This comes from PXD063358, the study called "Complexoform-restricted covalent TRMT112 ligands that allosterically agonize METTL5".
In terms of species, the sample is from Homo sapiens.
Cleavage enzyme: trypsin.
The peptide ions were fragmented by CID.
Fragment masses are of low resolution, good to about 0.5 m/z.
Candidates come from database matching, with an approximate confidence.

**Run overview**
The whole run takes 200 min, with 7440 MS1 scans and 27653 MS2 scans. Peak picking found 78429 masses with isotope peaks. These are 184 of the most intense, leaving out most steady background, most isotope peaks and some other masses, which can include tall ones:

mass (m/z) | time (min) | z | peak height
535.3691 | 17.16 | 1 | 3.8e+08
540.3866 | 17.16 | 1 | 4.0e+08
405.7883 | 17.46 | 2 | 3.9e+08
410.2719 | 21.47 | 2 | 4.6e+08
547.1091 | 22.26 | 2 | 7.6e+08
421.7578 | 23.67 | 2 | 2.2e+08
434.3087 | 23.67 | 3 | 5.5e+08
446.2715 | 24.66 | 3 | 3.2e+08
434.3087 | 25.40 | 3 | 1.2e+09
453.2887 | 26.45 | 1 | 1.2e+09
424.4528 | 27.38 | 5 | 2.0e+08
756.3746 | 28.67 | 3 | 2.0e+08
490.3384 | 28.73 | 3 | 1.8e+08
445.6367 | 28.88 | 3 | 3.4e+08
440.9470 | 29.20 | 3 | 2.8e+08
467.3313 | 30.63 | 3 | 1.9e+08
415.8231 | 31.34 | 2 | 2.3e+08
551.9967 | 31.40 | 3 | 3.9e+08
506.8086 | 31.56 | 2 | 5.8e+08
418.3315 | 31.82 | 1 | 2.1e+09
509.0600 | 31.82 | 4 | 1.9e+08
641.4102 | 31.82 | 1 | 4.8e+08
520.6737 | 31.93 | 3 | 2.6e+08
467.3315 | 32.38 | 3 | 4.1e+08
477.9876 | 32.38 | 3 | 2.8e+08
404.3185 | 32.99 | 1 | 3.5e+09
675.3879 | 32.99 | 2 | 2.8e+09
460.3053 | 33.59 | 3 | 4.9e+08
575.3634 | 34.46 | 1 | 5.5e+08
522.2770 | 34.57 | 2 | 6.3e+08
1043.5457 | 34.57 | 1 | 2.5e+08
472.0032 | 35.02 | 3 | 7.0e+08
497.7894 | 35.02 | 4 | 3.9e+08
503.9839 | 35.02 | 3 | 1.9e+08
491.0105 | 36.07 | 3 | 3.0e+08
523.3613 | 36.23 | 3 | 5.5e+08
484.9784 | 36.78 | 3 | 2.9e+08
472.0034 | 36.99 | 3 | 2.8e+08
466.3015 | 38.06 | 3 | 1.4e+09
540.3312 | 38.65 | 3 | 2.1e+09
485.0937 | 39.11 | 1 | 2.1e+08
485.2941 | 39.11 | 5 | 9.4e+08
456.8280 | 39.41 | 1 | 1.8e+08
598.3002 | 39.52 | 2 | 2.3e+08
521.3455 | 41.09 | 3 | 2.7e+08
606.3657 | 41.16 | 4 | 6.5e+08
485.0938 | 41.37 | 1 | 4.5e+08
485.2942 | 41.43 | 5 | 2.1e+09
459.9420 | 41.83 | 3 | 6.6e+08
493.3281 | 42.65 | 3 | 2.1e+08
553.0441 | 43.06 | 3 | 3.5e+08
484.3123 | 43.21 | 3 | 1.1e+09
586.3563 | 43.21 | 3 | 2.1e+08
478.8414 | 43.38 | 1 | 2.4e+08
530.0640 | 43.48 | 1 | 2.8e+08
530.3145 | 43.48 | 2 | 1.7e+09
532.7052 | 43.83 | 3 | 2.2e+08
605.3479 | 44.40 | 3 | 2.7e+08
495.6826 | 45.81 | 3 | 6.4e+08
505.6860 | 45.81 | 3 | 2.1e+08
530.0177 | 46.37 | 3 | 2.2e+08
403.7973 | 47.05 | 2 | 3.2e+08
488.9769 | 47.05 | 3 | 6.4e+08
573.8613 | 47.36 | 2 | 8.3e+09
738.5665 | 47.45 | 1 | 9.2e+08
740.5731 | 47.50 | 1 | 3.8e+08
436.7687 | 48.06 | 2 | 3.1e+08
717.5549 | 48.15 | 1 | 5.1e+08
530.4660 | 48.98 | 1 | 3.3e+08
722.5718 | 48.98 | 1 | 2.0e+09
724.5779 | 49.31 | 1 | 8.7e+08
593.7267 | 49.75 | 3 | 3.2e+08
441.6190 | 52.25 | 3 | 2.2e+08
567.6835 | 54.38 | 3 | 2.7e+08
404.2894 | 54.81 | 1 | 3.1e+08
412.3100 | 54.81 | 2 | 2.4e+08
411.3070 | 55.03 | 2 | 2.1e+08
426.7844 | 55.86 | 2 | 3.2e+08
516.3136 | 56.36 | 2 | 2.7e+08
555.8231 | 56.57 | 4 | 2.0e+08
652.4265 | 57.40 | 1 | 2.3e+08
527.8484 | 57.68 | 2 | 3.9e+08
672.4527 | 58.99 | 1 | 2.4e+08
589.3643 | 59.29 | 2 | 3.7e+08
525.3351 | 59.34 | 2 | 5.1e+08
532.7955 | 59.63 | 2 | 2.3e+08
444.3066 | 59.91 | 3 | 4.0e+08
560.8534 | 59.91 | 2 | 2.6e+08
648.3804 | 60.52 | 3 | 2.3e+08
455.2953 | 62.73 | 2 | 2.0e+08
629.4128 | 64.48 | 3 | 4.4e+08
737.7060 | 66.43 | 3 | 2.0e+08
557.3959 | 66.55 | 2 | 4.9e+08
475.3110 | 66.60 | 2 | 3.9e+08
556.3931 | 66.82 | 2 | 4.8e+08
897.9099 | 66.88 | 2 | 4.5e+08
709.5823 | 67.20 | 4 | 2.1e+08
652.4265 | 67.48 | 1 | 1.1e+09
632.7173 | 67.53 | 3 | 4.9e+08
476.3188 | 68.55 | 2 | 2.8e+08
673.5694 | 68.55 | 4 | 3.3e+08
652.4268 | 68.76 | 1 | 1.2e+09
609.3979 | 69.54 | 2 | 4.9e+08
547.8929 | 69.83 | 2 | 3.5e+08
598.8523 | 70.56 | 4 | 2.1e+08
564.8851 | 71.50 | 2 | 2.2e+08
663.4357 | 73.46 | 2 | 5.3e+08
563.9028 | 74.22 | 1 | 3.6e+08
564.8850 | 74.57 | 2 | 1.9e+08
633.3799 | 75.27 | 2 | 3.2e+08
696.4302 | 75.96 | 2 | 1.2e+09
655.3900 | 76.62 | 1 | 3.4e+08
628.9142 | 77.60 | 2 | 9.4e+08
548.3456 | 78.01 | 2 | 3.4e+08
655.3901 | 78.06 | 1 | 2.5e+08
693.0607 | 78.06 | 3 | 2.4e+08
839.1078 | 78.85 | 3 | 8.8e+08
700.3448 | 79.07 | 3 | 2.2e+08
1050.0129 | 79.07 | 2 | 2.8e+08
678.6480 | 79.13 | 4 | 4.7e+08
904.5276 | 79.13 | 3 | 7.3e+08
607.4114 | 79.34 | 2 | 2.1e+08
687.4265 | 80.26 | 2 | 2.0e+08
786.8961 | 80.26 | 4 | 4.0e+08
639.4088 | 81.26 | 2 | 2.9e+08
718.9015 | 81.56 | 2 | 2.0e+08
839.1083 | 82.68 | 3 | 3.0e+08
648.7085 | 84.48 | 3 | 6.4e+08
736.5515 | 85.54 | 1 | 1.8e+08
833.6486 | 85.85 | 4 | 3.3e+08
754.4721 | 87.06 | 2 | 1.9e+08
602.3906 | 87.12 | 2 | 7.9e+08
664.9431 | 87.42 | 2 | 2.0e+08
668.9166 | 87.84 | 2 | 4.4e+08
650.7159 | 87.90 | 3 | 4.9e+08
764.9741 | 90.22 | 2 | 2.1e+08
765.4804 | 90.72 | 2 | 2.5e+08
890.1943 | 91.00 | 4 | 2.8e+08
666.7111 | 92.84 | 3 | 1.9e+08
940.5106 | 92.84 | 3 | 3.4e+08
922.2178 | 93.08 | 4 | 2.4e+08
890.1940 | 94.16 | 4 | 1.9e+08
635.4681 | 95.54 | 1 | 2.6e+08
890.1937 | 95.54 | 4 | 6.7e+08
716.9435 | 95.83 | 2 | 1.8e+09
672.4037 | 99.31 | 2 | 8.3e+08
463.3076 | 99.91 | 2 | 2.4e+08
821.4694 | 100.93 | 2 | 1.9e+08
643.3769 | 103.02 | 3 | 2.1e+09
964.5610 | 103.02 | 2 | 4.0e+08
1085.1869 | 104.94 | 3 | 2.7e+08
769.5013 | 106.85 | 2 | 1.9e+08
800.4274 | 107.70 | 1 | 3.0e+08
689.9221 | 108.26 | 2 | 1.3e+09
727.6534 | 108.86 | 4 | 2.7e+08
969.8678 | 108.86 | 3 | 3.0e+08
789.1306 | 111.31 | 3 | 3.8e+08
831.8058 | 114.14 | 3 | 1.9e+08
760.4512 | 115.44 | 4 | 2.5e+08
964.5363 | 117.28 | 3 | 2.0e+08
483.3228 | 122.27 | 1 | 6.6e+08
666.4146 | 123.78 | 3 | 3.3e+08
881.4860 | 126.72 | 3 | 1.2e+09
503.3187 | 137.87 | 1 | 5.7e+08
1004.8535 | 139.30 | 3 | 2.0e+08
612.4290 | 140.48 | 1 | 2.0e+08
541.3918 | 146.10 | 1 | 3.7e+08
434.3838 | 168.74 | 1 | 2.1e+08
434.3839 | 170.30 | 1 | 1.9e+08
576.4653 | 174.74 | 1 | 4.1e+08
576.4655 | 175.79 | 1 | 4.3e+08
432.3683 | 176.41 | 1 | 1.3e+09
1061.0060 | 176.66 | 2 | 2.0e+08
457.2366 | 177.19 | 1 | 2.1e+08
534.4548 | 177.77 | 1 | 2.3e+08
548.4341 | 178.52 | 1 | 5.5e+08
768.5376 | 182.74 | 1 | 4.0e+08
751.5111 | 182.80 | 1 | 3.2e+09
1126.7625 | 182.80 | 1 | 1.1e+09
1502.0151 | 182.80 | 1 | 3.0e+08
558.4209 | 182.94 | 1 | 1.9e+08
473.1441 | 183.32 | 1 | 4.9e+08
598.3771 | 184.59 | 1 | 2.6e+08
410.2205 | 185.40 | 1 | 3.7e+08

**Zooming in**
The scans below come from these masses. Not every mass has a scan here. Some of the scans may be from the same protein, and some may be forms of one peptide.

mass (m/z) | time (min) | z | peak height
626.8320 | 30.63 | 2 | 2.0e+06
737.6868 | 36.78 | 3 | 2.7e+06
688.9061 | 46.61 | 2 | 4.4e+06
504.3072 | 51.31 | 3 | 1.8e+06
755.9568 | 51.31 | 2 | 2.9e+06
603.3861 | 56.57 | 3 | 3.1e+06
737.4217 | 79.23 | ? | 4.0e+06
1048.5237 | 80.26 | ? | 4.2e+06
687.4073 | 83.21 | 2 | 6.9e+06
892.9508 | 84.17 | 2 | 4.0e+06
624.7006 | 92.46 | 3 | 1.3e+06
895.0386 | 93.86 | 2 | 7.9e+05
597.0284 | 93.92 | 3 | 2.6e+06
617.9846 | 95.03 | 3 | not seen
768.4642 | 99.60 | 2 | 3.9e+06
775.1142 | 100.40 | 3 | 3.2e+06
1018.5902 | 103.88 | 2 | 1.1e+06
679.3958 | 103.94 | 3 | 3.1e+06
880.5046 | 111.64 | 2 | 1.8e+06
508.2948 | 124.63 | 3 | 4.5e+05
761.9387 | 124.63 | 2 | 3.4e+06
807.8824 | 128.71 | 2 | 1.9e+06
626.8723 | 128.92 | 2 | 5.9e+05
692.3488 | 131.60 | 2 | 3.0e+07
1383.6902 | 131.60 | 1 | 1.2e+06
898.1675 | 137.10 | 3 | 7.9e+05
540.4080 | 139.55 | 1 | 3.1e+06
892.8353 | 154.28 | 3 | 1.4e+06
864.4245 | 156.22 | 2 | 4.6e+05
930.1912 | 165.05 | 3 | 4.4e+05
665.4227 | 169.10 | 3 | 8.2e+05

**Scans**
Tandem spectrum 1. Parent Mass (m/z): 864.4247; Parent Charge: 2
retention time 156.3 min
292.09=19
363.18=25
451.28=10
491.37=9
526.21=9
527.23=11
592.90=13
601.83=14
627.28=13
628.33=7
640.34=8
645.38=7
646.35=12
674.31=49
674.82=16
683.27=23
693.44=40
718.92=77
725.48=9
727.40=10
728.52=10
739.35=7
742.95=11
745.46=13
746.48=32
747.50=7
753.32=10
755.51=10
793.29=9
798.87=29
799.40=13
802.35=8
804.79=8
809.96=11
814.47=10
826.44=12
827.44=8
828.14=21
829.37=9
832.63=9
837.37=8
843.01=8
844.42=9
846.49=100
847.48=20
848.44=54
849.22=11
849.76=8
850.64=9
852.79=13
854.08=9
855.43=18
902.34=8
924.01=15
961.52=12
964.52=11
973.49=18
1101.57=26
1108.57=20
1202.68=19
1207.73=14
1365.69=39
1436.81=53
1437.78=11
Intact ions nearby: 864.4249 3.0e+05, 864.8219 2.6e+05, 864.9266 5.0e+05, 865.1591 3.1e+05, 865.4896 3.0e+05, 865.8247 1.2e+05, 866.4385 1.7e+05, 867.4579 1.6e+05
Assigned peaks: [(292.09, "y(2)"), (363.18, "y(3)"), (526.21, "y(4)"), (627.28, "y(5)"), (902.34, "y(7)"), (491.37, "b(1)"), (725.48, "b(3)"), (826.44, "b(4)"), (973.49, "b(5)"), (1101.57, "b(6)"), (1202.68, "b(7)"), (1365.69, "b(8)"), (1436.81, "b(9)"), (855.43, "p-H2O++"), (827.44, "b(4) M+1"), (1437.78, "b(9) M+1")]
Proposed peptides:
* [TMTpro]-WSFTFQTYAC[Carbamidomethyl]L - 0.99

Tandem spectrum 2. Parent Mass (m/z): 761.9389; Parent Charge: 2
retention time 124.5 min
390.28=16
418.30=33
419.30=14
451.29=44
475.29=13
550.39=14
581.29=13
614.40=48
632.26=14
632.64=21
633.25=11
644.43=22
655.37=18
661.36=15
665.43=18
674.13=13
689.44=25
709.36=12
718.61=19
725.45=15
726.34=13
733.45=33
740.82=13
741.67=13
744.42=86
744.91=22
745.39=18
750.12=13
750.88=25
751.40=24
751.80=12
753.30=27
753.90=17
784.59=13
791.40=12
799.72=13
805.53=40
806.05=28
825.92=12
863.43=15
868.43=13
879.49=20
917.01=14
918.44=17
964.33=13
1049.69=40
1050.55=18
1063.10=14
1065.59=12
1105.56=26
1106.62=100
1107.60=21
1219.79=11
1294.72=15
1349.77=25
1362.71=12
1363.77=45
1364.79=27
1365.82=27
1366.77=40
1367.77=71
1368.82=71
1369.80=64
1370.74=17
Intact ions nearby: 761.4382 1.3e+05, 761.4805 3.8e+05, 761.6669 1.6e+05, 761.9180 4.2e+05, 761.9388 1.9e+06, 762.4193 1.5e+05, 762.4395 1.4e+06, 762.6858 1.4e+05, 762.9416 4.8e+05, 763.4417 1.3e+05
Assigned peaks: [(644.43, "y(6)"), (791.40, "y(7)"), (1105.56, "y(10)"), (418.30, "b(1)"), (475.29, "b(2)"), (661.36, "b(3)"), (879.49, "b(5)"), (1049.69, "b(7)"), (1106.62, "b(8)"), (1219.79, "b(9)"), (918.44, "b(6)-H2O"), (390.28, "a(1)"), (1050.55, "b(7) M+1"), (1107.60, "b(8) M+1")]
Proposed peptides:
* [TMTpro]-IGWAFGLGLER - 0.99

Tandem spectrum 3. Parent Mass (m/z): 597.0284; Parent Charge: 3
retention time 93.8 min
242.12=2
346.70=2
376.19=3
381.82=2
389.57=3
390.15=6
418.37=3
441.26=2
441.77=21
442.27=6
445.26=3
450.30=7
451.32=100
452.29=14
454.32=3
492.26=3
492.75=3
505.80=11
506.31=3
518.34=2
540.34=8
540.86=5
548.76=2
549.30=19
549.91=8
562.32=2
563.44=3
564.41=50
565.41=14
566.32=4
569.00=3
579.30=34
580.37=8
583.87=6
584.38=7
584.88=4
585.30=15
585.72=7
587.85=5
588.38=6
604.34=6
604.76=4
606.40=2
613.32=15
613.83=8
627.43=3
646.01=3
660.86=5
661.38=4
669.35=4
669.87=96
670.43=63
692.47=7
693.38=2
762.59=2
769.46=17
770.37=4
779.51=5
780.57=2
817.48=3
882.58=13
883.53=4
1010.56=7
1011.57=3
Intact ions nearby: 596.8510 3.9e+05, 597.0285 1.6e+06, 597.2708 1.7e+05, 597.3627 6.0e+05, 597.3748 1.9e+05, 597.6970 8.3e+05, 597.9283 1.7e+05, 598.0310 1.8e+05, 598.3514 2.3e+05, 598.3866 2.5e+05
Assigned peaks: [(451.32, "y(1)"), (564.41, "y(2)"), (692.47, "y(3)"), (779.51, "y(4)"), (454.32, "y(5)++"), (418.37, "b(1)"), (606.40, "b(3)"), (769.46, "b(4)"), (882.58, "b(5)"), (441.77, "b(5)++"), (1010.56, "b(6)"), (505.80, "b(6)++"), (549.30, "b(7)++"), (613.32, "b(8)++"), (669.87, "b(9)++"), (588.38, "b(3)-H2O"), (452.29, "y(1) M+1"), (565.41, "y(2) M+1"), (693.38, "y(3) M+1"), (770.37, "b(4) M+1"), (780.57, "y(4) M+1"), (883.53, "b(5) M+1"), (1011.57, "b(6) M+1")]
Proposed peptides:
* [TMTpro]-LTSYLQSQLK[TMTpro] - 0.99

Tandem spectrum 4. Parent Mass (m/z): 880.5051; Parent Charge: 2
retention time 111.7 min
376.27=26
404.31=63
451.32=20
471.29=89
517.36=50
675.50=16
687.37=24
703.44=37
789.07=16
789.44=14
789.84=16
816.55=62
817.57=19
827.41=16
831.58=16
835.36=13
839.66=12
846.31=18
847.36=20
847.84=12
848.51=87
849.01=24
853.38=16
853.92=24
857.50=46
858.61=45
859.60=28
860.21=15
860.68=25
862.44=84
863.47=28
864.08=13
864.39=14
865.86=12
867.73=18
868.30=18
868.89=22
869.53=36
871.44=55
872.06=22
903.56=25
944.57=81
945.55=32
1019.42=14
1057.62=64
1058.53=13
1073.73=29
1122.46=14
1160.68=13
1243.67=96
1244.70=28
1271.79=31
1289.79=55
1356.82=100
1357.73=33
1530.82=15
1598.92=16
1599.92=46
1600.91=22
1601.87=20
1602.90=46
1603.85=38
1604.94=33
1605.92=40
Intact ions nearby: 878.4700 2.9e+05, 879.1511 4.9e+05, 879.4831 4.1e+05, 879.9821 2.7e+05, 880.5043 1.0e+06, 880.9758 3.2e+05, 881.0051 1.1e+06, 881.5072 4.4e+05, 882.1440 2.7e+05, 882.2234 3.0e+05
Assigned peaks: [(471.29, "y(5)"), (687.37, "y(7)"), (857.50, "y(9)"), (944.57, "y(10)"), (1057.62, "y(11)"), (1243.67, "y(12)"), (1356.82, "y(13)"), (404.31, "b(1)"), (517.36, "b(2)"), (703.44, "b(3)"), (816.55, "b(4)"), (903.56, "b(5)"), (1073.73, "b(7)"), (1160.68, "b(8)"), (1289.79, "b(9)"), (1271.79, "b(9)-H2O"), (376.27, "a(1)"), (675.50, "a(3)"), (871.44, "p-H2O++"), (817.57, "b(4) M+1"), (945.55, "y(10) M+1"), (1058.53, "y(11) M+1"), (1244.70, "y(12) M+1"), (1357.73, "y(13) M+1")]
Proposed peptides:
* [TMTpro]-VLWLSGLSEPGAAR - 0.99

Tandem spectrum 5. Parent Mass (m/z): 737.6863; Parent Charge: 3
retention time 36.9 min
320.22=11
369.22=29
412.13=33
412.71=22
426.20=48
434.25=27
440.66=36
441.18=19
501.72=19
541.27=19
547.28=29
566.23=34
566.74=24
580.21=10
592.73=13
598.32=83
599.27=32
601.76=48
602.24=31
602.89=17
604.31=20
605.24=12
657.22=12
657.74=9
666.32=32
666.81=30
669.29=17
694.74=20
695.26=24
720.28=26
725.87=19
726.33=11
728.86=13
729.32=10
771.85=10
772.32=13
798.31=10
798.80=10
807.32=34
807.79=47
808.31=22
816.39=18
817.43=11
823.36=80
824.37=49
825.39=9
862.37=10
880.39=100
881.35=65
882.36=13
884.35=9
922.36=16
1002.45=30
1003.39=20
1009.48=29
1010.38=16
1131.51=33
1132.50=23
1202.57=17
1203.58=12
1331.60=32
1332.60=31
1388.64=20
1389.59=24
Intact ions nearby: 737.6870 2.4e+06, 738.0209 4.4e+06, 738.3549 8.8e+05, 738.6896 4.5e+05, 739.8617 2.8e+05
Assigned peaks: [(369.22, "y(3)"), (426.20, "y(4)"), (541.27, "y(5)"), (598.32, "y(6)"), (669.29, "y(7)"), (726.33, "y(8)"), (823.36, "y(9)"), (412.13, "y(9)++"), (880.39, "y(10)"), (440.66, "y(10)++"), (1009.48, "y(11)"), (434.25, "b(1)"), (547.28, "b(2)"), (604.31, "b(3)"), (816.39, "b(5)"), (1002.45, "b(7)"), (1131.51, "b(8)"), (1202.57, "b(9)"), (1331.60, "b(10)"), (666.32, "b(10)++"), (1388.64, "b(11)"), (695.26, "b(11)++"), (772.32, "b(13)++"), (807.79, "b(14)++"), (922.36, "b(17)++"), (580.21, "y(6)-H2O"), (862.37, "y(10)-H2O"), (884.35, "b(16)-H2O++"), (798.31, "b(14)-H2O++ or b(5)-H2O"), (599.27, "y(6) M+1"), (817.43, "b(5) M+1"), (824.37, "y(9) M+1"), (881.35, "y(10) M+1"), (1003.39, "b(7) M+1"), (1010.38, "y(11) M+1"), (1132.50, "b(8) M+1"), (1203.58, "b(9) M+1"), (1332.60, "b(10) M+1")]
Proposed peptides:
* [TMTpro]-ELGPDGEEAEGPGAGDGPPR - 0.99

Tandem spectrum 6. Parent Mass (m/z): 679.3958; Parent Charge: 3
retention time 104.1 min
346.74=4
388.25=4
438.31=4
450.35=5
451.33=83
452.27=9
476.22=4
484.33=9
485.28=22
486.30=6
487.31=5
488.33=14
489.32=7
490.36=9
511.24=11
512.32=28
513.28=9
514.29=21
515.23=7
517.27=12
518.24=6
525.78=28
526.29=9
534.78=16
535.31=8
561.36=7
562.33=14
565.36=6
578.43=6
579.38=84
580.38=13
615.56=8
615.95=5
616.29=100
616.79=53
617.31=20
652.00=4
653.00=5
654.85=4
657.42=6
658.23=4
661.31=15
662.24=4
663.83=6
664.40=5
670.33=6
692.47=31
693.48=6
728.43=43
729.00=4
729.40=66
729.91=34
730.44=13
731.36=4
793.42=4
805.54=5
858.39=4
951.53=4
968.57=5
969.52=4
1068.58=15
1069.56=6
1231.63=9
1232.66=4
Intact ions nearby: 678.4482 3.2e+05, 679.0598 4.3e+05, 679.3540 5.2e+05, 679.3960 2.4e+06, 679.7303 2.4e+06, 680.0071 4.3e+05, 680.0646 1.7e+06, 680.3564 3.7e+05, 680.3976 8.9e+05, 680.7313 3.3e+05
Assigned peaks: [(451.33, "y(1)"), (579.38, "y(2)"), (692.47, "y(3)"), (346.74, "y(3)++"), (805.54, "y(4)"), (968.57, "y(5)"), (654.85, "y(9)++"), (565.36, "b(2)"), (728.43, "b(3)"), (485.28, "b(6)++"), (1068.58, "b(7)"), (1231.63, "b(8)"), (616.29, "b(8)++"), (729.40, "b(10)++"), (561.36, "y(2)-H2O"), (562.33, "y(2)-NH3"), (663.83, "b(9)-H2O++"), (525.78, "b(7)-H2O++ or y(6)-NH3++"), (534.78, "b(7)++ or y(6)++"), (580.38, "y(2) M+1"), (693.48, "y(3) M+1"), (1069.56, "b(7) M+1"), (1232.66, "b(8) M+1")]
Proposed peptides:
* [TMTpro]-M[Oxidation]LYPGSVYLLQK[TMTpro] - 0.99

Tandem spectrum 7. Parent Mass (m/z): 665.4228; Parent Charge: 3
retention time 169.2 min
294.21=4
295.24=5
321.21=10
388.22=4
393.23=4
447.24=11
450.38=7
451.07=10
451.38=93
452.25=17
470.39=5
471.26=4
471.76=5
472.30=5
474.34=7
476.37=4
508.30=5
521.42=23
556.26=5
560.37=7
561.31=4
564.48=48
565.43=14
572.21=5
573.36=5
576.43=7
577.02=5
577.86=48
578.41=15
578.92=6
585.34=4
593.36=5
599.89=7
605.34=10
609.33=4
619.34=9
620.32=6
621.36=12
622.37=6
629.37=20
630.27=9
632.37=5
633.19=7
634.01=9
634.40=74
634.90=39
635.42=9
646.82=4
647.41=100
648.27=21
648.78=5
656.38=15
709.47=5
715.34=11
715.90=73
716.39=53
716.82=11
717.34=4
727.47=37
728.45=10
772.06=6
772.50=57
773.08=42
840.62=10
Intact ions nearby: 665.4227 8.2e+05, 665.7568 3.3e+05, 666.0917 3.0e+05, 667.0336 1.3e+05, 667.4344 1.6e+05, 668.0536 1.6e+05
Assigned peaks: [(451.38, "y(1)"), (564.48, "y(2)"), (727.47, "y(3)"), (840.62, "y(4)"), (447.24, "b(2)"), (560.37, "b(3)"), (521.42, "b(8)++"), (577.86, "b(9)++"), (634.40, "b(10)++"), (715.90, "b(11)++"), (772.50, "b(12)++"), (452.25, "y(1) M+1"), (565.43, "y(2) M+1"), (728.45, "y(3) M+1")]
Proposed peptides:
* [TMTpro]-AALPGLDVLIYLK[TMTpro] - 0.90

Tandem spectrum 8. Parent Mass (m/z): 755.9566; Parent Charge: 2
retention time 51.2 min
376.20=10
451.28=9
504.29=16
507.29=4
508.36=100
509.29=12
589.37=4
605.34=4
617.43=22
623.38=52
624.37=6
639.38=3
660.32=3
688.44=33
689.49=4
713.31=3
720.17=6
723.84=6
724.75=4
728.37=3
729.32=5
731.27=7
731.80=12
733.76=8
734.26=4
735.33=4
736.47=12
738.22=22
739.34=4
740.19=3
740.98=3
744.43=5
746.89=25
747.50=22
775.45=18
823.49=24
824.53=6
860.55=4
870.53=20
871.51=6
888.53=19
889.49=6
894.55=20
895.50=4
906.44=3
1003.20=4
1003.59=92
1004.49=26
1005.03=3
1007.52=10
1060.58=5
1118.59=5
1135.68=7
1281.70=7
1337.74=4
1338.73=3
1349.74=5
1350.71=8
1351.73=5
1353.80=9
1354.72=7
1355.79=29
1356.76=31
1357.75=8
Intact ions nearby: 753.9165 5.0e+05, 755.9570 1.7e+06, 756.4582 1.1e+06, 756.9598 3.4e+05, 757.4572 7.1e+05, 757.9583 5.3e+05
Assigned peaks: [(451.28, "y(1)"), (508.36, "y(2)"), (623.38, "y(3)"), (736.47, "y(4)"), (823.49, "y(5)"), (894.55, "y(6)"), (1007.52, "y(7)"), (1135.68, "y(8)"), (376.20, "b(1)"), (504.29, "b(2)"), (617.43, "b(3)"), (688.44, "b(4)"), (775.45, "b(5)"), (888.53, "b(6)"), (1003.59, "b(7)"), (1060.58, "b(8)"), (605.34, "y(3)-H2O"), (1118.59, "y(8)-NH3"), (870.53, "b(6)-H2O"), (589.37, "a(3)"), (860.55, "a(6)"), (746.89, "p-H2O++"), (509.29, "y(2) M+1"), (624.37, "y(3) M+1"), (689.49, "b(4) M+1"), (824.53, "y(5) M+1"), (889.49, "b(6) M+1"), (895.50, "y(6) M+1"), (1004.49, "b(7) M+1")]
Proposed peptides:
* [TMTpro]-AQLASLN[Deamidated]GK[TMTpro] - 0.99

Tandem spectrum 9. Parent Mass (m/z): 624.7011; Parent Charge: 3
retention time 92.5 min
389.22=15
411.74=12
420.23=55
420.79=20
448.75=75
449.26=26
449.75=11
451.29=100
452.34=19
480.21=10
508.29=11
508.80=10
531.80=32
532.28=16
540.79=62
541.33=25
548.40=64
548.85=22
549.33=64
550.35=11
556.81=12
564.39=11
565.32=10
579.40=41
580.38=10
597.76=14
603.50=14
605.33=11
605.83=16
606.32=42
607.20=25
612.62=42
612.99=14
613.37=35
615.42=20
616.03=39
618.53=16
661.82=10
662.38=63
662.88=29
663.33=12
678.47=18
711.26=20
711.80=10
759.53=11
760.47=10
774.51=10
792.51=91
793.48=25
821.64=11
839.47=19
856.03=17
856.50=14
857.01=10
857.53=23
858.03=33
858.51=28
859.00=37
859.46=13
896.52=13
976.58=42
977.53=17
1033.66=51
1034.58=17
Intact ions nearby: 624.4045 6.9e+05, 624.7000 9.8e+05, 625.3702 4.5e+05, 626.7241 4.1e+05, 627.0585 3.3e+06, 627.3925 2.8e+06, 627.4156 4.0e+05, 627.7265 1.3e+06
Assigned peaks: [(451.29, "y(1)"), (579.40, "y(2)"), (839.47, "y(4)"), (420.23, "y(4)++"), (896.52, "y(5)"), (448.75, "y(5)++"), (540.79, "y(7)++"), (597.76, "y(8)++"), (678.47, "b(3)"), (792.51, "b(4)"), (976.58, "b(6)"), (1033.66, "b(7)"), (774.51, "b(4)-H2O"), (452.34, "y(1) M+1"), (580.38, "y(2) M+1"), (793.48, "b(4) M+1"), (977.53, "b(6) M+1"), (1034.58, "b(7) M+1")]
Proposed peptides:
* [TMTpro]-LLFNPSGPYQK[TMTpro] - 0.99

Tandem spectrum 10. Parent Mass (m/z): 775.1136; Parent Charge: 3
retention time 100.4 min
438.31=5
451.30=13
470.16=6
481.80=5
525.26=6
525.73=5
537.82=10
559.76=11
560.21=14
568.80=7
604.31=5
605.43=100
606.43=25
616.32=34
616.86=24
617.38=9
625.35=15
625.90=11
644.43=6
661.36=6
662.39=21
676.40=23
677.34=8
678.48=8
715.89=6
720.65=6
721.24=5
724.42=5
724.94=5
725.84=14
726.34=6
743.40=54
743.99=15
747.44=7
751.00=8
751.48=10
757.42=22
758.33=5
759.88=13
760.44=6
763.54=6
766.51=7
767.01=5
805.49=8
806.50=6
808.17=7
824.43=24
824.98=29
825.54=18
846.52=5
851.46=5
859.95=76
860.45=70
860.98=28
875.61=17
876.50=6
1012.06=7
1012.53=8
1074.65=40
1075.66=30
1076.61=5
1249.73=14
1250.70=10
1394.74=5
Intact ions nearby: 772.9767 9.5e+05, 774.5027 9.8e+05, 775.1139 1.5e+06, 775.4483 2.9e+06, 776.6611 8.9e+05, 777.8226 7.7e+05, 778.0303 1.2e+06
Assigned peaks: [(451.30, "y(1)"), (605.43, "y(3)"), (676.40, "y(4)"), (805.49, "y(5)"), (1074.65, "y(8)"), (537.82, "y(8)++"), (678.48, "b(3)"), (481.80, "b(5)++"), (525.26, "b(6)++"), (568.80, "b(7)++"), (1249.73, "b(8)"), (625.35, "b(8)++"), (724.42, "b(10)++"), (759.88, "b(11)++"), (824.43, "b(12)++"), (859.95, "b(13)++"), (616.32, "b(8)-H2O++"), (751.00, "b(11)-H2O++"), (606.43, "y(3) M+1"), (677.34, "y(4) M+1"), (1075.66, "y(8) M+1"), (1250.70, "b(8) M+1")]
Proposed peptides:
* [TMTpro]-LFIFHSSLPTAEAPGK[TMTpro] - 0.99

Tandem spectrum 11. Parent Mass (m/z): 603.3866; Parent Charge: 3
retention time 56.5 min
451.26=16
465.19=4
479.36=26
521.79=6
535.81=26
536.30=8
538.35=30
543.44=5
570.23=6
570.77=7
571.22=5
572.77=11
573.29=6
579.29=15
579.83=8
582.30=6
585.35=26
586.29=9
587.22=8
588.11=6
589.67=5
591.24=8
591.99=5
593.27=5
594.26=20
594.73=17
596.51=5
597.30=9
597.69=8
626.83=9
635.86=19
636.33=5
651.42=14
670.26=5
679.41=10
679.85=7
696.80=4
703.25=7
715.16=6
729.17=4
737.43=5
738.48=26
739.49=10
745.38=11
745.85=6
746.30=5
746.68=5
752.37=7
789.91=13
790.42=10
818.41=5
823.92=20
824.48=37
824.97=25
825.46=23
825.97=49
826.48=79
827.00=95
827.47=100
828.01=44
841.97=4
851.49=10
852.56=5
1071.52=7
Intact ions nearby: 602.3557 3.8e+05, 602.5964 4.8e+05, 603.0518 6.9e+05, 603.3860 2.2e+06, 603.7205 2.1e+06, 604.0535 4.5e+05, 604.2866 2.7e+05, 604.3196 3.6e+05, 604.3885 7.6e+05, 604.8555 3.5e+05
Assigned peaks: [(451.26, "y(1)"), (538.35, "y(2)"), (651.42, "y(3)"), (738.48, "y(4)"), (851.49, "y(5)"), (737.43, "b(1)"), (479.36, "b(3)++"), (535.81, "b(4)++"), (579.29, "b(5)++"), (635.86, "b(6)++"), (679.41, "b(7)++"), (739.49, "y(4) M+1"), (852.56, "y(5) M+1")]
Proposed peptides:
* [TMTpro]-K[TMTpro]GYLSLSK[TMTpro] - 0.98

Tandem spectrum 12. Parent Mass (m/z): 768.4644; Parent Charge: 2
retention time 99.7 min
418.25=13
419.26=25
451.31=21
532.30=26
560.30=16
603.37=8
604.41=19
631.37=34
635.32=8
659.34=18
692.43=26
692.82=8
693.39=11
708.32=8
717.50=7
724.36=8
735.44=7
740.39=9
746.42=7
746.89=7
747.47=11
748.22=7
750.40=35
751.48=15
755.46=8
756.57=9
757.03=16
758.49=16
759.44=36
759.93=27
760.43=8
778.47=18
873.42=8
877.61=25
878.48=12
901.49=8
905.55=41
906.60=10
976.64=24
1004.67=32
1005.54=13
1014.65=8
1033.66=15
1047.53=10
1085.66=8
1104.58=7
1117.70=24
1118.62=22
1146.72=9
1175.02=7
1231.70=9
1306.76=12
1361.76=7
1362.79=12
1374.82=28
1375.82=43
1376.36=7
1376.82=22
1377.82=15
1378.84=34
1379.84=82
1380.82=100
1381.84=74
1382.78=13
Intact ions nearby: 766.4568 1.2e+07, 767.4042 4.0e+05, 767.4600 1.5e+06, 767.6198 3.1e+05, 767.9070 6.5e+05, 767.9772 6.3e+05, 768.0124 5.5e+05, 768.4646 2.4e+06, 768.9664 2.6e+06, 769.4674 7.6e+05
Assigned peaks: [(560.30, "y(5)"), (659.34, "y(6)"), (758.49, "y(7)"), (905.55, "y(8)"), (1004.67, "y(9)"), (1117.70, "y(10)"), (419.26, "b(1)"), (532.30, "b(2)"), (631.37, "b(3)"), (778.47, "b(4)"), (877.61, "b(5)"), (976.64, "b(6)"), (1033.66, "b(7)"), (1146.72, "b(8)"), (1361.76, "b(10)"), (603.37, "a(3)"), (759.44, "p-H2O++"), (878.48, "b(5) M+1"), (906.60, "y(8) M+1"), (1005.54, "y(9) M+1")]
Proposed peptides:
* [TMTpro]-NLVFVVGLSQR - 0.99

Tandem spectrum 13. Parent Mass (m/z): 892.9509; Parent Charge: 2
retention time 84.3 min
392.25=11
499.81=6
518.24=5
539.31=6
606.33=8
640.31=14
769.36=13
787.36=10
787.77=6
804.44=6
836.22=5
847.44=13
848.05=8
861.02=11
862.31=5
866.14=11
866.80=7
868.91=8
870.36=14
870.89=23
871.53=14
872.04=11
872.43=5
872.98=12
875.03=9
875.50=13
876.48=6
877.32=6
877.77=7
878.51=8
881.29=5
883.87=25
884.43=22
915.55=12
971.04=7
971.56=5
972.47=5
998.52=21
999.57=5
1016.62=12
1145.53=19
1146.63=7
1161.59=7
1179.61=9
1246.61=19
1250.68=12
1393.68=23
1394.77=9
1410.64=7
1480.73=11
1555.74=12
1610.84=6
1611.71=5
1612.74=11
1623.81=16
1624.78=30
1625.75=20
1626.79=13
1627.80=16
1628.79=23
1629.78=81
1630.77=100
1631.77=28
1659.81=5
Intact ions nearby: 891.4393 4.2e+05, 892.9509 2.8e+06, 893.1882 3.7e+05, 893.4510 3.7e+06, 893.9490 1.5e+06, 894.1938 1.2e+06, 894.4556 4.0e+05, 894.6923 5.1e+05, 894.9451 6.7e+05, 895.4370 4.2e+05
Assigned peaks: [(606.33, "y(5)"), (769.36, "y(6)"), (870.36, "y(7)"), (998.52, "y(8)"), (499.81, "y(8)++"), (1145.53, "y(9)"), (1246.61, "y(10)"), (1393.68, "y(11)"), (392.25, "b(1)"), (539.31, "b(2)"), (640.31, "b(3)"), (787.36, "b(4)"), (915.55, "b(5)"), (1016.62, "b(6)"), (1179.61, "b(7)"), (1250.68, "b(8)"), (1410.64, "b(9)"), (1610.84, "b(11)"), (518.24, "y(4)-NH3"), (1161.59, "b(7)-H2O"), (883.87, "p-H2O++"), (1146.63, "y(9) M+1"), (1394.77, "y(11) M+1"), (1611.71, "b(11) M+1")]
Proposed peptides:
* [TMTpro]-SFTFQTYAC[Carbamidomethyl]LSR - 0.99

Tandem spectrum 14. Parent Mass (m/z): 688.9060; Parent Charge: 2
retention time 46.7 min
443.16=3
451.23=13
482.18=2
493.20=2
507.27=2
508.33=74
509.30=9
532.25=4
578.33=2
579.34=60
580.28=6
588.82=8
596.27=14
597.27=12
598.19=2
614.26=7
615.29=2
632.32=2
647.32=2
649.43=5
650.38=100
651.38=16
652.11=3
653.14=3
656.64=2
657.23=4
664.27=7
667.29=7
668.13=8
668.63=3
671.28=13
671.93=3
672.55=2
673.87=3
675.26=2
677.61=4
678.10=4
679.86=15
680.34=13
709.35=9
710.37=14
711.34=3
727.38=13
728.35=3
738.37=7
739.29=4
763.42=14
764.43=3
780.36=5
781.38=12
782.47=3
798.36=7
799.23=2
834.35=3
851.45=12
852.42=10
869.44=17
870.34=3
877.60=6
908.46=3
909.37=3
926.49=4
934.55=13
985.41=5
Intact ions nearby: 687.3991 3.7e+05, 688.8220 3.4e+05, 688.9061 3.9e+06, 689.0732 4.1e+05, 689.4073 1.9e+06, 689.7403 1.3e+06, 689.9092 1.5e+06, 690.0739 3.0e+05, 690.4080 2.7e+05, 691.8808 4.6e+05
Assigned peaks: [(451.23, "y(1)"), (508.33, "y(2)"), (579.34, "y(3)"), (650.38, "y(4)"), (763.42, "y(5)"), (877.60, "y(6)"), (934.55, "y(7)"), (443.16, "b(4)"), (614.26, "b(6)"), (727.38, "b(7)"), (798.36, "b(8)"), (869.44, "b(9)"), (926.49, "b(10)"), (482.18, "b(5)-H2O"), (596.27, "b(6)-H2O"), (709.35, "b(7)-H2O"), (710.37, "b(7)-NH3"), (780.36, "b(8)-H2O"), (781.38, "b(8)-NH3"), (851.45, "b(9)-H2O"), (908.46, "b(10)-H2O"), (679.86, "p-H2O++"), (509.30, "y(2) M+1"), (580.28, "y(3) M+1"), (615.29, "b(6) M+1"), (651.38, "y(4) M+1"), (711.34, "b(7)-NH3 M+1"), (728.35, "b(7) M+1"), (764.43, "y(5) M+1"), (782.47, "b(8)-NH3 M+1"), (799.23, "b(8) M+1"), (870.34, "b(9) M+1")]
Proposed peptides:
* ISIEGNIAAGK[TMTpro] - 0.99

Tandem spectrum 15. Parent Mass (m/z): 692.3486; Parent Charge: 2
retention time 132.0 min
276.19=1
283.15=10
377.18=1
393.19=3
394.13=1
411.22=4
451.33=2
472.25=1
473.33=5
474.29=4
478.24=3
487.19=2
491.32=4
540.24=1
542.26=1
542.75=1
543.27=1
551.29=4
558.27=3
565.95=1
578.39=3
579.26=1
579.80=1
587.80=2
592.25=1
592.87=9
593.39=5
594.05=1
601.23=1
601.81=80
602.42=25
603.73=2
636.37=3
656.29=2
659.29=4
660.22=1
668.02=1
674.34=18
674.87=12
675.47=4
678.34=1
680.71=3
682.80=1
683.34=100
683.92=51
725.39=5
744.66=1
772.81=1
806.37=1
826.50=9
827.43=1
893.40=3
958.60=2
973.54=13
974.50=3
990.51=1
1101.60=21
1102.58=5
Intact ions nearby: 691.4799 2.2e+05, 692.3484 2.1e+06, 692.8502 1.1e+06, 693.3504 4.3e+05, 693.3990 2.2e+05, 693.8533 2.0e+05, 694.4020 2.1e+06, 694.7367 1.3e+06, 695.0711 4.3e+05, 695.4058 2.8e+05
Against scan 1, the neutral mass is about 344.15 Da lighter. Shared peaks include that scan's b(1), b(3), b(4), b(5) and b(6). Shifted by that mass: scan 1's y(5) to 283.15 (y(2) here), y(7) to 558.27 (y(4) here).
Assigned peaks: [(283.15, "y(2)"), (411.22, "y(3)"), (558.27, "y(4)"), (659.29, "y(5)"), (893.40, "y(7)"), (491.32, "b(1)"), (578.39, "b(2)"), (725.39, "b(3)"), (826.50, "b(4)"), (973.54, "b(5)"), (1101.60, "b(6)"), (393.19, "y(3)-H2O"), (683.34, "p-H2O++"), (579.26, "b(2) M+1"), (660.22, "y(5) M+1"), (827.43, "b(4) M+1"), (974.50, "b(5) M+1"), (1102.58, "b(6) M+1")]
Proposed peptides:
* [TMTpro]-WSFTFQTY - 0.99

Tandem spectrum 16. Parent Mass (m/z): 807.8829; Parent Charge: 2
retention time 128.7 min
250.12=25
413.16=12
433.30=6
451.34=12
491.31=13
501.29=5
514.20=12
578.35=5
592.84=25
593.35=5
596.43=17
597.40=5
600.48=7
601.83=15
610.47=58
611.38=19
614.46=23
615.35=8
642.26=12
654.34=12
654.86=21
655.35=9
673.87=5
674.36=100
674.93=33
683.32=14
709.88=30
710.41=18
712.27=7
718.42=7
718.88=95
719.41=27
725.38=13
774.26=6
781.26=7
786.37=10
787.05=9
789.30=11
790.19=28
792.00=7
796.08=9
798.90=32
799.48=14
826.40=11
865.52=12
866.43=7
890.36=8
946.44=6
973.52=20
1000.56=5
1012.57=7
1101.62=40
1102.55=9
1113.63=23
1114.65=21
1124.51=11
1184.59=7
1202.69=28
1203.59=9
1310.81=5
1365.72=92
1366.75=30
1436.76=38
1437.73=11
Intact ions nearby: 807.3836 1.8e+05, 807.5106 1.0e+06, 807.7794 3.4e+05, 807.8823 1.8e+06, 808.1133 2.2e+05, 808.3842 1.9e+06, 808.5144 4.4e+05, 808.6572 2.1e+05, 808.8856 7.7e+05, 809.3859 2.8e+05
Relative to scan 1, the neutral mass is about 113.08 Da lighter. The peaks in common include scan 1's b(1), b(3), b(4), b(5), b(6), b(7), b(8) and b(9). Moved by the same mass: scan 1's y(3) to 250.12 (y(2) here), y(4) to 413.16 (y(3) here), y(5) to 514.20 (y(4) here), y(7) to 789.30 (y(6) here).
Assigned peaks: [(250.12, "y(2)"), (413.16, "y(3)"), (514.20, "y(4)"), (642.26, "y(5)"), (789.30, "y(6)"), (890.36, "y(7)"), (1124.51, "y(9)"), (491.31, "b(1)"), (578.35, "b(2)"), (725.38, "b(3)"), (826.40, "b(4)"), (973.52, "b(5)"), (1101.62, "b(6)"), (1202.69, "b(7)"), (1365.72, "b(8)"), (1436.76, "b(9)"), (1184.59, "b(7)-H2O"), (798.90, "p-H2O++"), (1102.55, "b(6) M+1"), (1203.59, "b(7) M+1"), (1366.75, "b(8) M+1"), (1437.73, "b(9) M+1")]
Proposed peptides:
* [TMTpro]-WSFTFQTYAC[Carbamidomethyl] - 0.99

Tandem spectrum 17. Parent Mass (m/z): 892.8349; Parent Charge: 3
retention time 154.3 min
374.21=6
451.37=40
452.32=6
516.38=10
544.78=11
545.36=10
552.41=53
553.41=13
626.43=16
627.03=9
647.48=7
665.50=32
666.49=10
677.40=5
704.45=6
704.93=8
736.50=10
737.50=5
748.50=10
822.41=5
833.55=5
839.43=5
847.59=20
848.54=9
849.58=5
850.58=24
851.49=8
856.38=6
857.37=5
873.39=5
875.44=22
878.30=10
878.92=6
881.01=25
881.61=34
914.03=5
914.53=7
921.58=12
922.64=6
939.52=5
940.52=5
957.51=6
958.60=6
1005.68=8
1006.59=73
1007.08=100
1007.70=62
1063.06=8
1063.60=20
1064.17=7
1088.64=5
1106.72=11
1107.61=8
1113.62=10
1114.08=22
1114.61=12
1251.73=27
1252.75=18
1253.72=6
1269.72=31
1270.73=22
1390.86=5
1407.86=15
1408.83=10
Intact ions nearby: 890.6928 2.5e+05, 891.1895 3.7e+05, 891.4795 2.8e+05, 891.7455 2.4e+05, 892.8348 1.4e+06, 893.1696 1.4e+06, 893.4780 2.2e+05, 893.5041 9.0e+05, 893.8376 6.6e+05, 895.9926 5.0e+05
Assigned peaks: [(451.37, "y(1)"), (552.41, "y(2)"), (665.50, "y(3)"), (736.50, "y(4)"), (850.58, "y(5)"), (921.58, "y(6)"), (1407.86, "y(10)"), (704.45, "y(10)++"), (677.40, "b(3)"), (748.50, "b(4)"), (847.59, "b(5)"), (1005.68, "b(7)"), (1106.72, "b(8)"), (1269.72, "b(9)"), (914.03, "b(14)++"), (1006.59, "b(16)++"), (1063.06, "b(17)++"), (833.55, "y(5)-NH3"), (1390.86, "y(10)-NH3"), (1088.64, "b(8)-H2O"), (1251.73, "b(9)-H2O"), (626.43, "b(9)-H2O++"), (1113.62, "b(18)++ or y(18)-H2O++"), (452.32, "y(1) M+1"), (553.41, "y(2) M+1"), (666.49, "y(3) M+1"), (737.50, "y(4) M+1"), (848.54, "b(5) M+1"), (851.49, "y(5) M+1"), (922.64, "y(6) M+1"), (1107.61, "b(8) M+1"), (1252.75, "b(9)-H2O M+1"), (1270.73, "b(9) M+1"), (1408.83, "y(10) M+1")]
Proposed peptides:
* [TMTpro]-QMLAVSATYPEFLANALTK[TMTpro] - 0.99

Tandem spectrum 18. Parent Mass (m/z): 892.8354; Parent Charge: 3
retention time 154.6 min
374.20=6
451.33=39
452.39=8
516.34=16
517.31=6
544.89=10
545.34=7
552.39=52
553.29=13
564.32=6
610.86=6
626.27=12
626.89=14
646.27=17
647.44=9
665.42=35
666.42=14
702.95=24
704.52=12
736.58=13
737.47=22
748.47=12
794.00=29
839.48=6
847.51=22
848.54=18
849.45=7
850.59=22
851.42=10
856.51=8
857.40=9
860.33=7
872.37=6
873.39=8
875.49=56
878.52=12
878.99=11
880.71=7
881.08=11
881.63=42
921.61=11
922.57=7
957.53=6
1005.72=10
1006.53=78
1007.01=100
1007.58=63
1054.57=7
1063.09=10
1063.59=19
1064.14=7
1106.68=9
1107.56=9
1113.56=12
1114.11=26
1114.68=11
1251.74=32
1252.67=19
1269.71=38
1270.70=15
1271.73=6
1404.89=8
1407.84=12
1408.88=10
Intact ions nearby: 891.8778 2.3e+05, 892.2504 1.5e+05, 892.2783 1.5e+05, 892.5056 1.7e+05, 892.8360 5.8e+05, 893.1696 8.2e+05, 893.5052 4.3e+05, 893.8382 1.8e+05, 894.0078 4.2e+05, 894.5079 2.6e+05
The same precursor as scan 17 and at about the same time. Recurring here: scan 17's y(1), y(2), y(3), y(4), y(5), y(6), y(10) and y(10)++.
Assigned peaks: [(451.33, "y(1)"), (552.39, "y(2)"), (665.42, "y(3)"), (736.58, "y(4)"), (850.59, "y(5)"), (921.61, "y(6)"), (1407.84, "y(10)"), (704.52, "y(10)++"), (564.32, "b(2)"), (748.47, "b(4)"), (847.51, "b(5)"), (1005.72, "b(7)"), (1106.68, "b(8)"), (1269.71, "b(9)"), (878.52, "b(13)++"), (1007.01, "b(16)++"), (1063.09, "b(17)++"), (1113.56, "b(18)++"), (452.39, "y(1) M+1"), (553.29, "y(2) M+1"), (666.42, "y(3) M+1"), (851.42, "y(5) M+1"), (922.57, "y(6) M+1"), (1270.70, "b(9) M+1"), (1408.88, "y(10) M+1")]
Proposed peptides:
* [TMTpro]-QMLAVSATYPEFLANALTK[TMTpro] - 0.99

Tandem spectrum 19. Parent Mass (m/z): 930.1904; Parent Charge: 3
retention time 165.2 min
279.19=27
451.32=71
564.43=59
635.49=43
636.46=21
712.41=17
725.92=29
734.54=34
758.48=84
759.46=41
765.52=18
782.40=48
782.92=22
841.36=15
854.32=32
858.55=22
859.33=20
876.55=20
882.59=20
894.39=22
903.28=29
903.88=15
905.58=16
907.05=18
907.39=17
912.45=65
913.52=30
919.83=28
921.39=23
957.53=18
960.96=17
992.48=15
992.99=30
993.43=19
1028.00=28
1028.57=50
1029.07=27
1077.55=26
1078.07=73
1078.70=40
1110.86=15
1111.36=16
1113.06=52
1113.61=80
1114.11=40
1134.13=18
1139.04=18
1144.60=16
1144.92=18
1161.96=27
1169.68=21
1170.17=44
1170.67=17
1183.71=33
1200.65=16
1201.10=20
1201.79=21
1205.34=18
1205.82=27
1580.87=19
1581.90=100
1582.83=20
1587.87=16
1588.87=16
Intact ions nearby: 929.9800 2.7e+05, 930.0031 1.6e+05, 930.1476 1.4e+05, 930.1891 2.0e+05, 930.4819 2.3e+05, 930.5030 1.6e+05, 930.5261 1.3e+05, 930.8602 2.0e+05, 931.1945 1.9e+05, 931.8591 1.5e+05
Assigned peaks: [(451.32, "y(1)"), (564.43, "y(2)"), (635.49, "y(3)"), (734.54, "y(4)"), (876.55, "y(6)"), (1201.79, "y(9)"), (765.52, "b(4)"), (1183.71, "b(8)"), (1587.87, "b(11)"), (907.39, "b(13)++"), (992.99, "b(15)++"), (1028.00, "b(16)++"), (1077.55, "b(17)++"), (1113.06, "b(18)++"), (1169.68, "b(19)++"), (858.55, "y(6)-H2O"), (905.58, "b(6)-H2O"), (636.46, "y(3) M+1"), (1588.87, "b(11) M+1")]
Proposed peptides:
* [TMTpro]-LSFIGTPYWM[Oxidation]APEVAAVALK[TMTpro] - 0.90

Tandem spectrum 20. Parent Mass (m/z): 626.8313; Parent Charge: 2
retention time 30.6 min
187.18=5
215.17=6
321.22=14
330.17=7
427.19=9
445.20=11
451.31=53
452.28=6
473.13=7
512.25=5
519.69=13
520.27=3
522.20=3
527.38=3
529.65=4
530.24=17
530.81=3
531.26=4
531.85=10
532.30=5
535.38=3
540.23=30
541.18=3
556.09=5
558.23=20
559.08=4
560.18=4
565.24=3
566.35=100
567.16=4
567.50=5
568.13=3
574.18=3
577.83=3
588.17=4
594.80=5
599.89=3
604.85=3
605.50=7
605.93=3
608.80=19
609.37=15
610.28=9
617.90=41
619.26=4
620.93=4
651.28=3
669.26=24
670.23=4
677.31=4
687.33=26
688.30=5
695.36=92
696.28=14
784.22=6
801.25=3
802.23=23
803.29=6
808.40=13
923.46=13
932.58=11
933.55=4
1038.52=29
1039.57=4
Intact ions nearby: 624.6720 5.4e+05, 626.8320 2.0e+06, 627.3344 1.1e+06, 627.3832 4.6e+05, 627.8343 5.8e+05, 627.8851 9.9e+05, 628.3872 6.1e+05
Assigned peaks: [(451.31, "y(1)"), (566.35, "y(2)"), (695.36, "y(3)"), (808.40, "y(4)"), (923.46, "y(5)"), (1038.52, "y(6)"), (519.69, "y(6)++"), (215.17, "b(2)"), (330.17, "b(3)"), (445.20, "b(4)"), (558.23, "b(5)"), (687.33, "b(6)"), (802.23, "b(7)"), (677.31, "y(3)-H2O"), (427.19, "b(4)-H2O"), (540.23, "b(5)-H2O"), (669.26, "b(6)-H2O"), (784.22, "b(7)-H2O"), (187.18, "a(2)"), (530.24, "a(5)"), (617.90, "p-H2O++"), (452.28, "y(1) M+1"), (541.18, "b(5)-H2O M+1"), (559.08, "b(5) M+1"), (567.16, "y(2) M+1"), (670.23, "b(6)-H2O M+1"), (688.30, "b(6) M+1"), (696.28, "y(3) M+1"), (803.29, "b(7) M+1"), (1039.57, "y(6) M+1")]
Proposed peptides:
* TIDDLEDK[TMTpro] - 0.99

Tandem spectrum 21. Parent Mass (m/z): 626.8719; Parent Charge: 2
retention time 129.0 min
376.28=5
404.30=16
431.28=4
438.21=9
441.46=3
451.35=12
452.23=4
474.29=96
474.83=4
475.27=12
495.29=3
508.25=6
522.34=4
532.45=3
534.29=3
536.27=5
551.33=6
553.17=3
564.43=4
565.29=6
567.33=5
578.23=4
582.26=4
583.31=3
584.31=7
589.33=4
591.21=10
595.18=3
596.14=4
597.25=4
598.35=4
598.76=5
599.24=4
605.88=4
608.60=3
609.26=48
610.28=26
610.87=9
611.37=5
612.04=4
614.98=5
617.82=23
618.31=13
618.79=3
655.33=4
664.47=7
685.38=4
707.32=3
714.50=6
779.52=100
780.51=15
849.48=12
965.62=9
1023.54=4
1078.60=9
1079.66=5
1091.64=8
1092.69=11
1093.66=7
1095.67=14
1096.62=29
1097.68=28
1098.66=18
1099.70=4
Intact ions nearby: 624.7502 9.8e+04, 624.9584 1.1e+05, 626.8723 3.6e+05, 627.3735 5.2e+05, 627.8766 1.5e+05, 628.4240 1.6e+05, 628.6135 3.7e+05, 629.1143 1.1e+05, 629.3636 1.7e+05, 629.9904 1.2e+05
Assigned peaks: [(474.29, "y(3)"), (589.33, "y(4)"), (849.48, "y(6)"), (404.30, "b(1)"), (551.33, "b(2)"), (664.47, "b(3)"), (779.52, "b(4)"), (965.62, "b(5)"), (1078.60, "b(6)"), (685.38, "y(5)-NH3"), (376.28, "a(1)"), (617.82, "p-H2O++"), (780.51, "b(4) M+1"), (1079.66, "b(6) M+1")]
Proposed peptides:
* [TMTpro]-VFLDWLR - 0.99

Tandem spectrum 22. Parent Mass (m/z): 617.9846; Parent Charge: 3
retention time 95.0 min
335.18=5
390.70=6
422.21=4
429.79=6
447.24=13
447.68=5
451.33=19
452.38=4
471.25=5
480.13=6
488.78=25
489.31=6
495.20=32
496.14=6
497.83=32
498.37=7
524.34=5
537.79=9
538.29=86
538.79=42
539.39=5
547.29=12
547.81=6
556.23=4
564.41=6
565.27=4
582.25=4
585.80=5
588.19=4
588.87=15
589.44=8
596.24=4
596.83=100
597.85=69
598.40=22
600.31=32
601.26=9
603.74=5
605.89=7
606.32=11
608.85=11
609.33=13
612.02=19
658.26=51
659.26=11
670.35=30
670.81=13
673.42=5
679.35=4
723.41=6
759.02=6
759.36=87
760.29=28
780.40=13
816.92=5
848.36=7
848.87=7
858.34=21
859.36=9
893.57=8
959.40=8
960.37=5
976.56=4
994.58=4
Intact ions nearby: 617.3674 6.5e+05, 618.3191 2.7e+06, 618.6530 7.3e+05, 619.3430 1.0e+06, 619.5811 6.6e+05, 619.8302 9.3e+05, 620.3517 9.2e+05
Assigned peaks: [(335.18, "y(2)"), (495.20, "y(3)"), (658.26, "y(4)"), (858.34, "y(6)"), (429.79, "y(6)++"), (959.40, "y(7)"), (723.41, "b(4)"), (780.40, "b(5)"), (893.57, "b(6)"), (447.24, "b(6)++"), (994.58, "b(7)"), (497.83, "b(7)++"), (547.29, "b(8)++"), (976.56, "b(7)-H2O"), (488.78, "b(7)-H2O++"), (538.29, "b(8)-H2O++"), (588.87, "b(9)-H2O++"), (670.35, "b(10)-H2O++"), (759.36, "y(5) or b(11)++"), (612.02, "p-H2O+++"), (496.14, "y(3) M+1"), (659.26, "y(4) M+1"), (859.36, "y(6) M+1"), (960.37, "y(7) M+1")]
Proposed peptides:
* [TMTpro]-FGTLGLTVTYC[Carbamidomethyl]C[Carbamidomethyl]R - 0.99

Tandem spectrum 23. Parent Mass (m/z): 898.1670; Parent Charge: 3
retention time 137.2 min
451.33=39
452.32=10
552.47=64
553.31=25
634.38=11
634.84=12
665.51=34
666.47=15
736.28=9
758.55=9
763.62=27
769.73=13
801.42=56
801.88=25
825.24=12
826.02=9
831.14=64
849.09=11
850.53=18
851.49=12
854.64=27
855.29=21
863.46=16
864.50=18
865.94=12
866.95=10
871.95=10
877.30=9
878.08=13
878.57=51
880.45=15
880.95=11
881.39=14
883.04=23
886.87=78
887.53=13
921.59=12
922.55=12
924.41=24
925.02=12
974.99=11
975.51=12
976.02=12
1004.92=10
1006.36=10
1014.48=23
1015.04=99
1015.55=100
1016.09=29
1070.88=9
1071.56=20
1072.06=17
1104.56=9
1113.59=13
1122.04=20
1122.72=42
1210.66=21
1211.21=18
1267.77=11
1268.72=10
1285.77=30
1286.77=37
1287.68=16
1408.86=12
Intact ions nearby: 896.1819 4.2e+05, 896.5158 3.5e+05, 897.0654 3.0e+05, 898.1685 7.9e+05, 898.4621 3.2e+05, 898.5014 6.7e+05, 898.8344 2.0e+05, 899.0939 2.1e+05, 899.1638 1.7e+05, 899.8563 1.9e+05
Against scan 18, the neutral mass is about 15.99 Da heavier. Recurring here: scan 18's y(1), y(2), y(3), y(5) and y(6). Shifted by that mass, divided by the ion's charge: that scan's b(8) to 1122.72, b(9) to 1285.77, b(13)++ to 886.87.
Assigned peaks: [(451.33, "y(1)"), (552.47, "y(2)"), (665.51, "y(3)"), (850.53, "y(5)"), (921.59, "y(6)"), (871.95, "y(13)++"), (1122.72, "b(8)"), (1285.77, "b(9)"), (886.87, "b(13)++"), (1267.77, "b(9)-H2O"), (634.38, "b(9)-H2O++"), (452.32, "y(1) M+1"), (553.31, "y(2) M+1"), (666.47, "y(3) M+1"), (851.49, "y(5) M+1"), (1268.72, "b(9)-H2O M+1")]
Proposed peptides:
* [TMTpro]-QM[Oxidation]LAVSATYPEFLANALTK[TMTpro] - 0.99

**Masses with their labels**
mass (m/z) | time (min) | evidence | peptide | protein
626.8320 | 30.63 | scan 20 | TIDDLEDK[TMTpro] | TPM3
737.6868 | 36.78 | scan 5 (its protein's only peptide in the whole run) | [TMTpro]-ELGPDGEEAEGPGAGDGPPR | NELFE (rests on one peptide)
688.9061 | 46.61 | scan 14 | ISIEGNIAAGK[TMTpro] | DCK
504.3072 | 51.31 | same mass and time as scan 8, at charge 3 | [TMTpro]-AQLASLN[Deamidated]GK[TMTpro] | DCK
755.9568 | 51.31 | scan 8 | [TMTpro]-AQLASLN[Deamidated]GK[TMTpro] | DCK
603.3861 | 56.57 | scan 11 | [TMTpro]-K[TMTpro]GYLSLSK[TMTpro] | ABHD16A
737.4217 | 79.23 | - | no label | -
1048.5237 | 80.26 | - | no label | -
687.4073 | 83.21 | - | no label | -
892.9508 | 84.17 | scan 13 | [TMTpro]-SFTFQTYAC[Carbamidomethyl]LSR | DCK
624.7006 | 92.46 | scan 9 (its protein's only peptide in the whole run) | [TMTpro]-LLFNPSGPYQK[TMTpro] | CKLF (rests on one peptide)
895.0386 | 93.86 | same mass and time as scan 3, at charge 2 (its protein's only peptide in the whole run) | [TMTpro]-LTSYLQSQLK[TMTpro] | WWC3 (rests on one peptide)
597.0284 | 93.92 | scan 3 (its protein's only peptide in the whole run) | [TMTpro]-LTSYLQSQLK[TMTpro] | WWC3 (rests on one peptide)
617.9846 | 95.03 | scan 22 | [TMTpro]-FGTLGLTVTYC[Carbamidomethyl]C[Carbamidomethyl]R | DDX20
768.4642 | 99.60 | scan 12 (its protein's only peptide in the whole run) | [TMTpro]-NLVFVVGLSQR | CNOT4 (rests on one peptide)
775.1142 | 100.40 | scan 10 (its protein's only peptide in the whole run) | [TMTpro]-LFIFHSSLPTAEAPGK[TMTpro] | SEC24D (rests on one peptide)
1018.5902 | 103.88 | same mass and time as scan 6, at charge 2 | [TMTpro]-M[Oxidation]LYPGSVYLLQK[TMTpro] | ABHD16A
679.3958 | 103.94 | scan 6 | [TMTpro]-M[Oxidation]LYPGSVYLLQK[TMTpro] | ABHD16A
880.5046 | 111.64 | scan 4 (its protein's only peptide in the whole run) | [TMTpro]-VLWLSGLSEPGAAR | CIAO2A (rests on one peptide)
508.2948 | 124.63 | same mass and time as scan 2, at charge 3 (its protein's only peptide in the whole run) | [TMTpro]-IGWAFGLGLER | FARS2 (rests on one peptide)
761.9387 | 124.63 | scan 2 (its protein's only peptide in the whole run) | [TMTpro]-IGWAFGLGLER | FARS2 (rests on one peptide)
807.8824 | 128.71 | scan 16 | [TMTpro]-WSFTFQTYAC[Carbamidomethyl] | DCK
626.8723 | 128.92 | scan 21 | [TMTpro]-VFLDWLR | SMG5
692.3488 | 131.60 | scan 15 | [TMTpro]-WSFTFQTY | DCK
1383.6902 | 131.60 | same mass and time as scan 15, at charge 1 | [TMTpro]-WSFTFQTY | DCK
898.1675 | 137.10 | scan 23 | [TMTpro]-QM[Oxidation]LAVSATYPEFLANALTK[TMTpro] | DDX20
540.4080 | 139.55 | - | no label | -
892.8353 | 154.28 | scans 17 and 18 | [TMTpro]-QMLAVSATYPEFLANALTK[TMTpro] | DDX20
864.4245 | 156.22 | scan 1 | [TMTpro]-WSFTFQTYAC[Carbamidomethyl]L | DCK
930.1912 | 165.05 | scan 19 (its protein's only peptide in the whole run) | [TMTpro]-LSFIGTPYWM[Oxidation]APEVAAVALK[TMTpro] | MAP4K1 (rests on one peptide)
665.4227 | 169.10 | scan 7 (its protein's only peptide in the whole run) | [TMTpro]-AALPGLDVLIYLK[TMTpro] | NOP14 (rests on one peptide)

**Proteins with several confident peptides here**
- Scans 1, 8, 13, 14, 15 and 16: 6 peptides of Deoxycytidine kinase (DCK, P27707). These scans cover residues 24-34, 92-104 and 107-115 of its 260 residues.
- Scans 6 and 11: 2 peptides of Phosphatidylserine lipase ABHD16A (ABHD16A, O95870). These scans cover residues 85-92 and 220-231 of its 558 residues.
- Scans 17, 18, 22 and 23: 2 peptides of Probable ATP-dependent RNA helicase DDX20 (DDX20, Q9UHI6). These scans cover residues 238-256 and 403-415 of its 824 residues.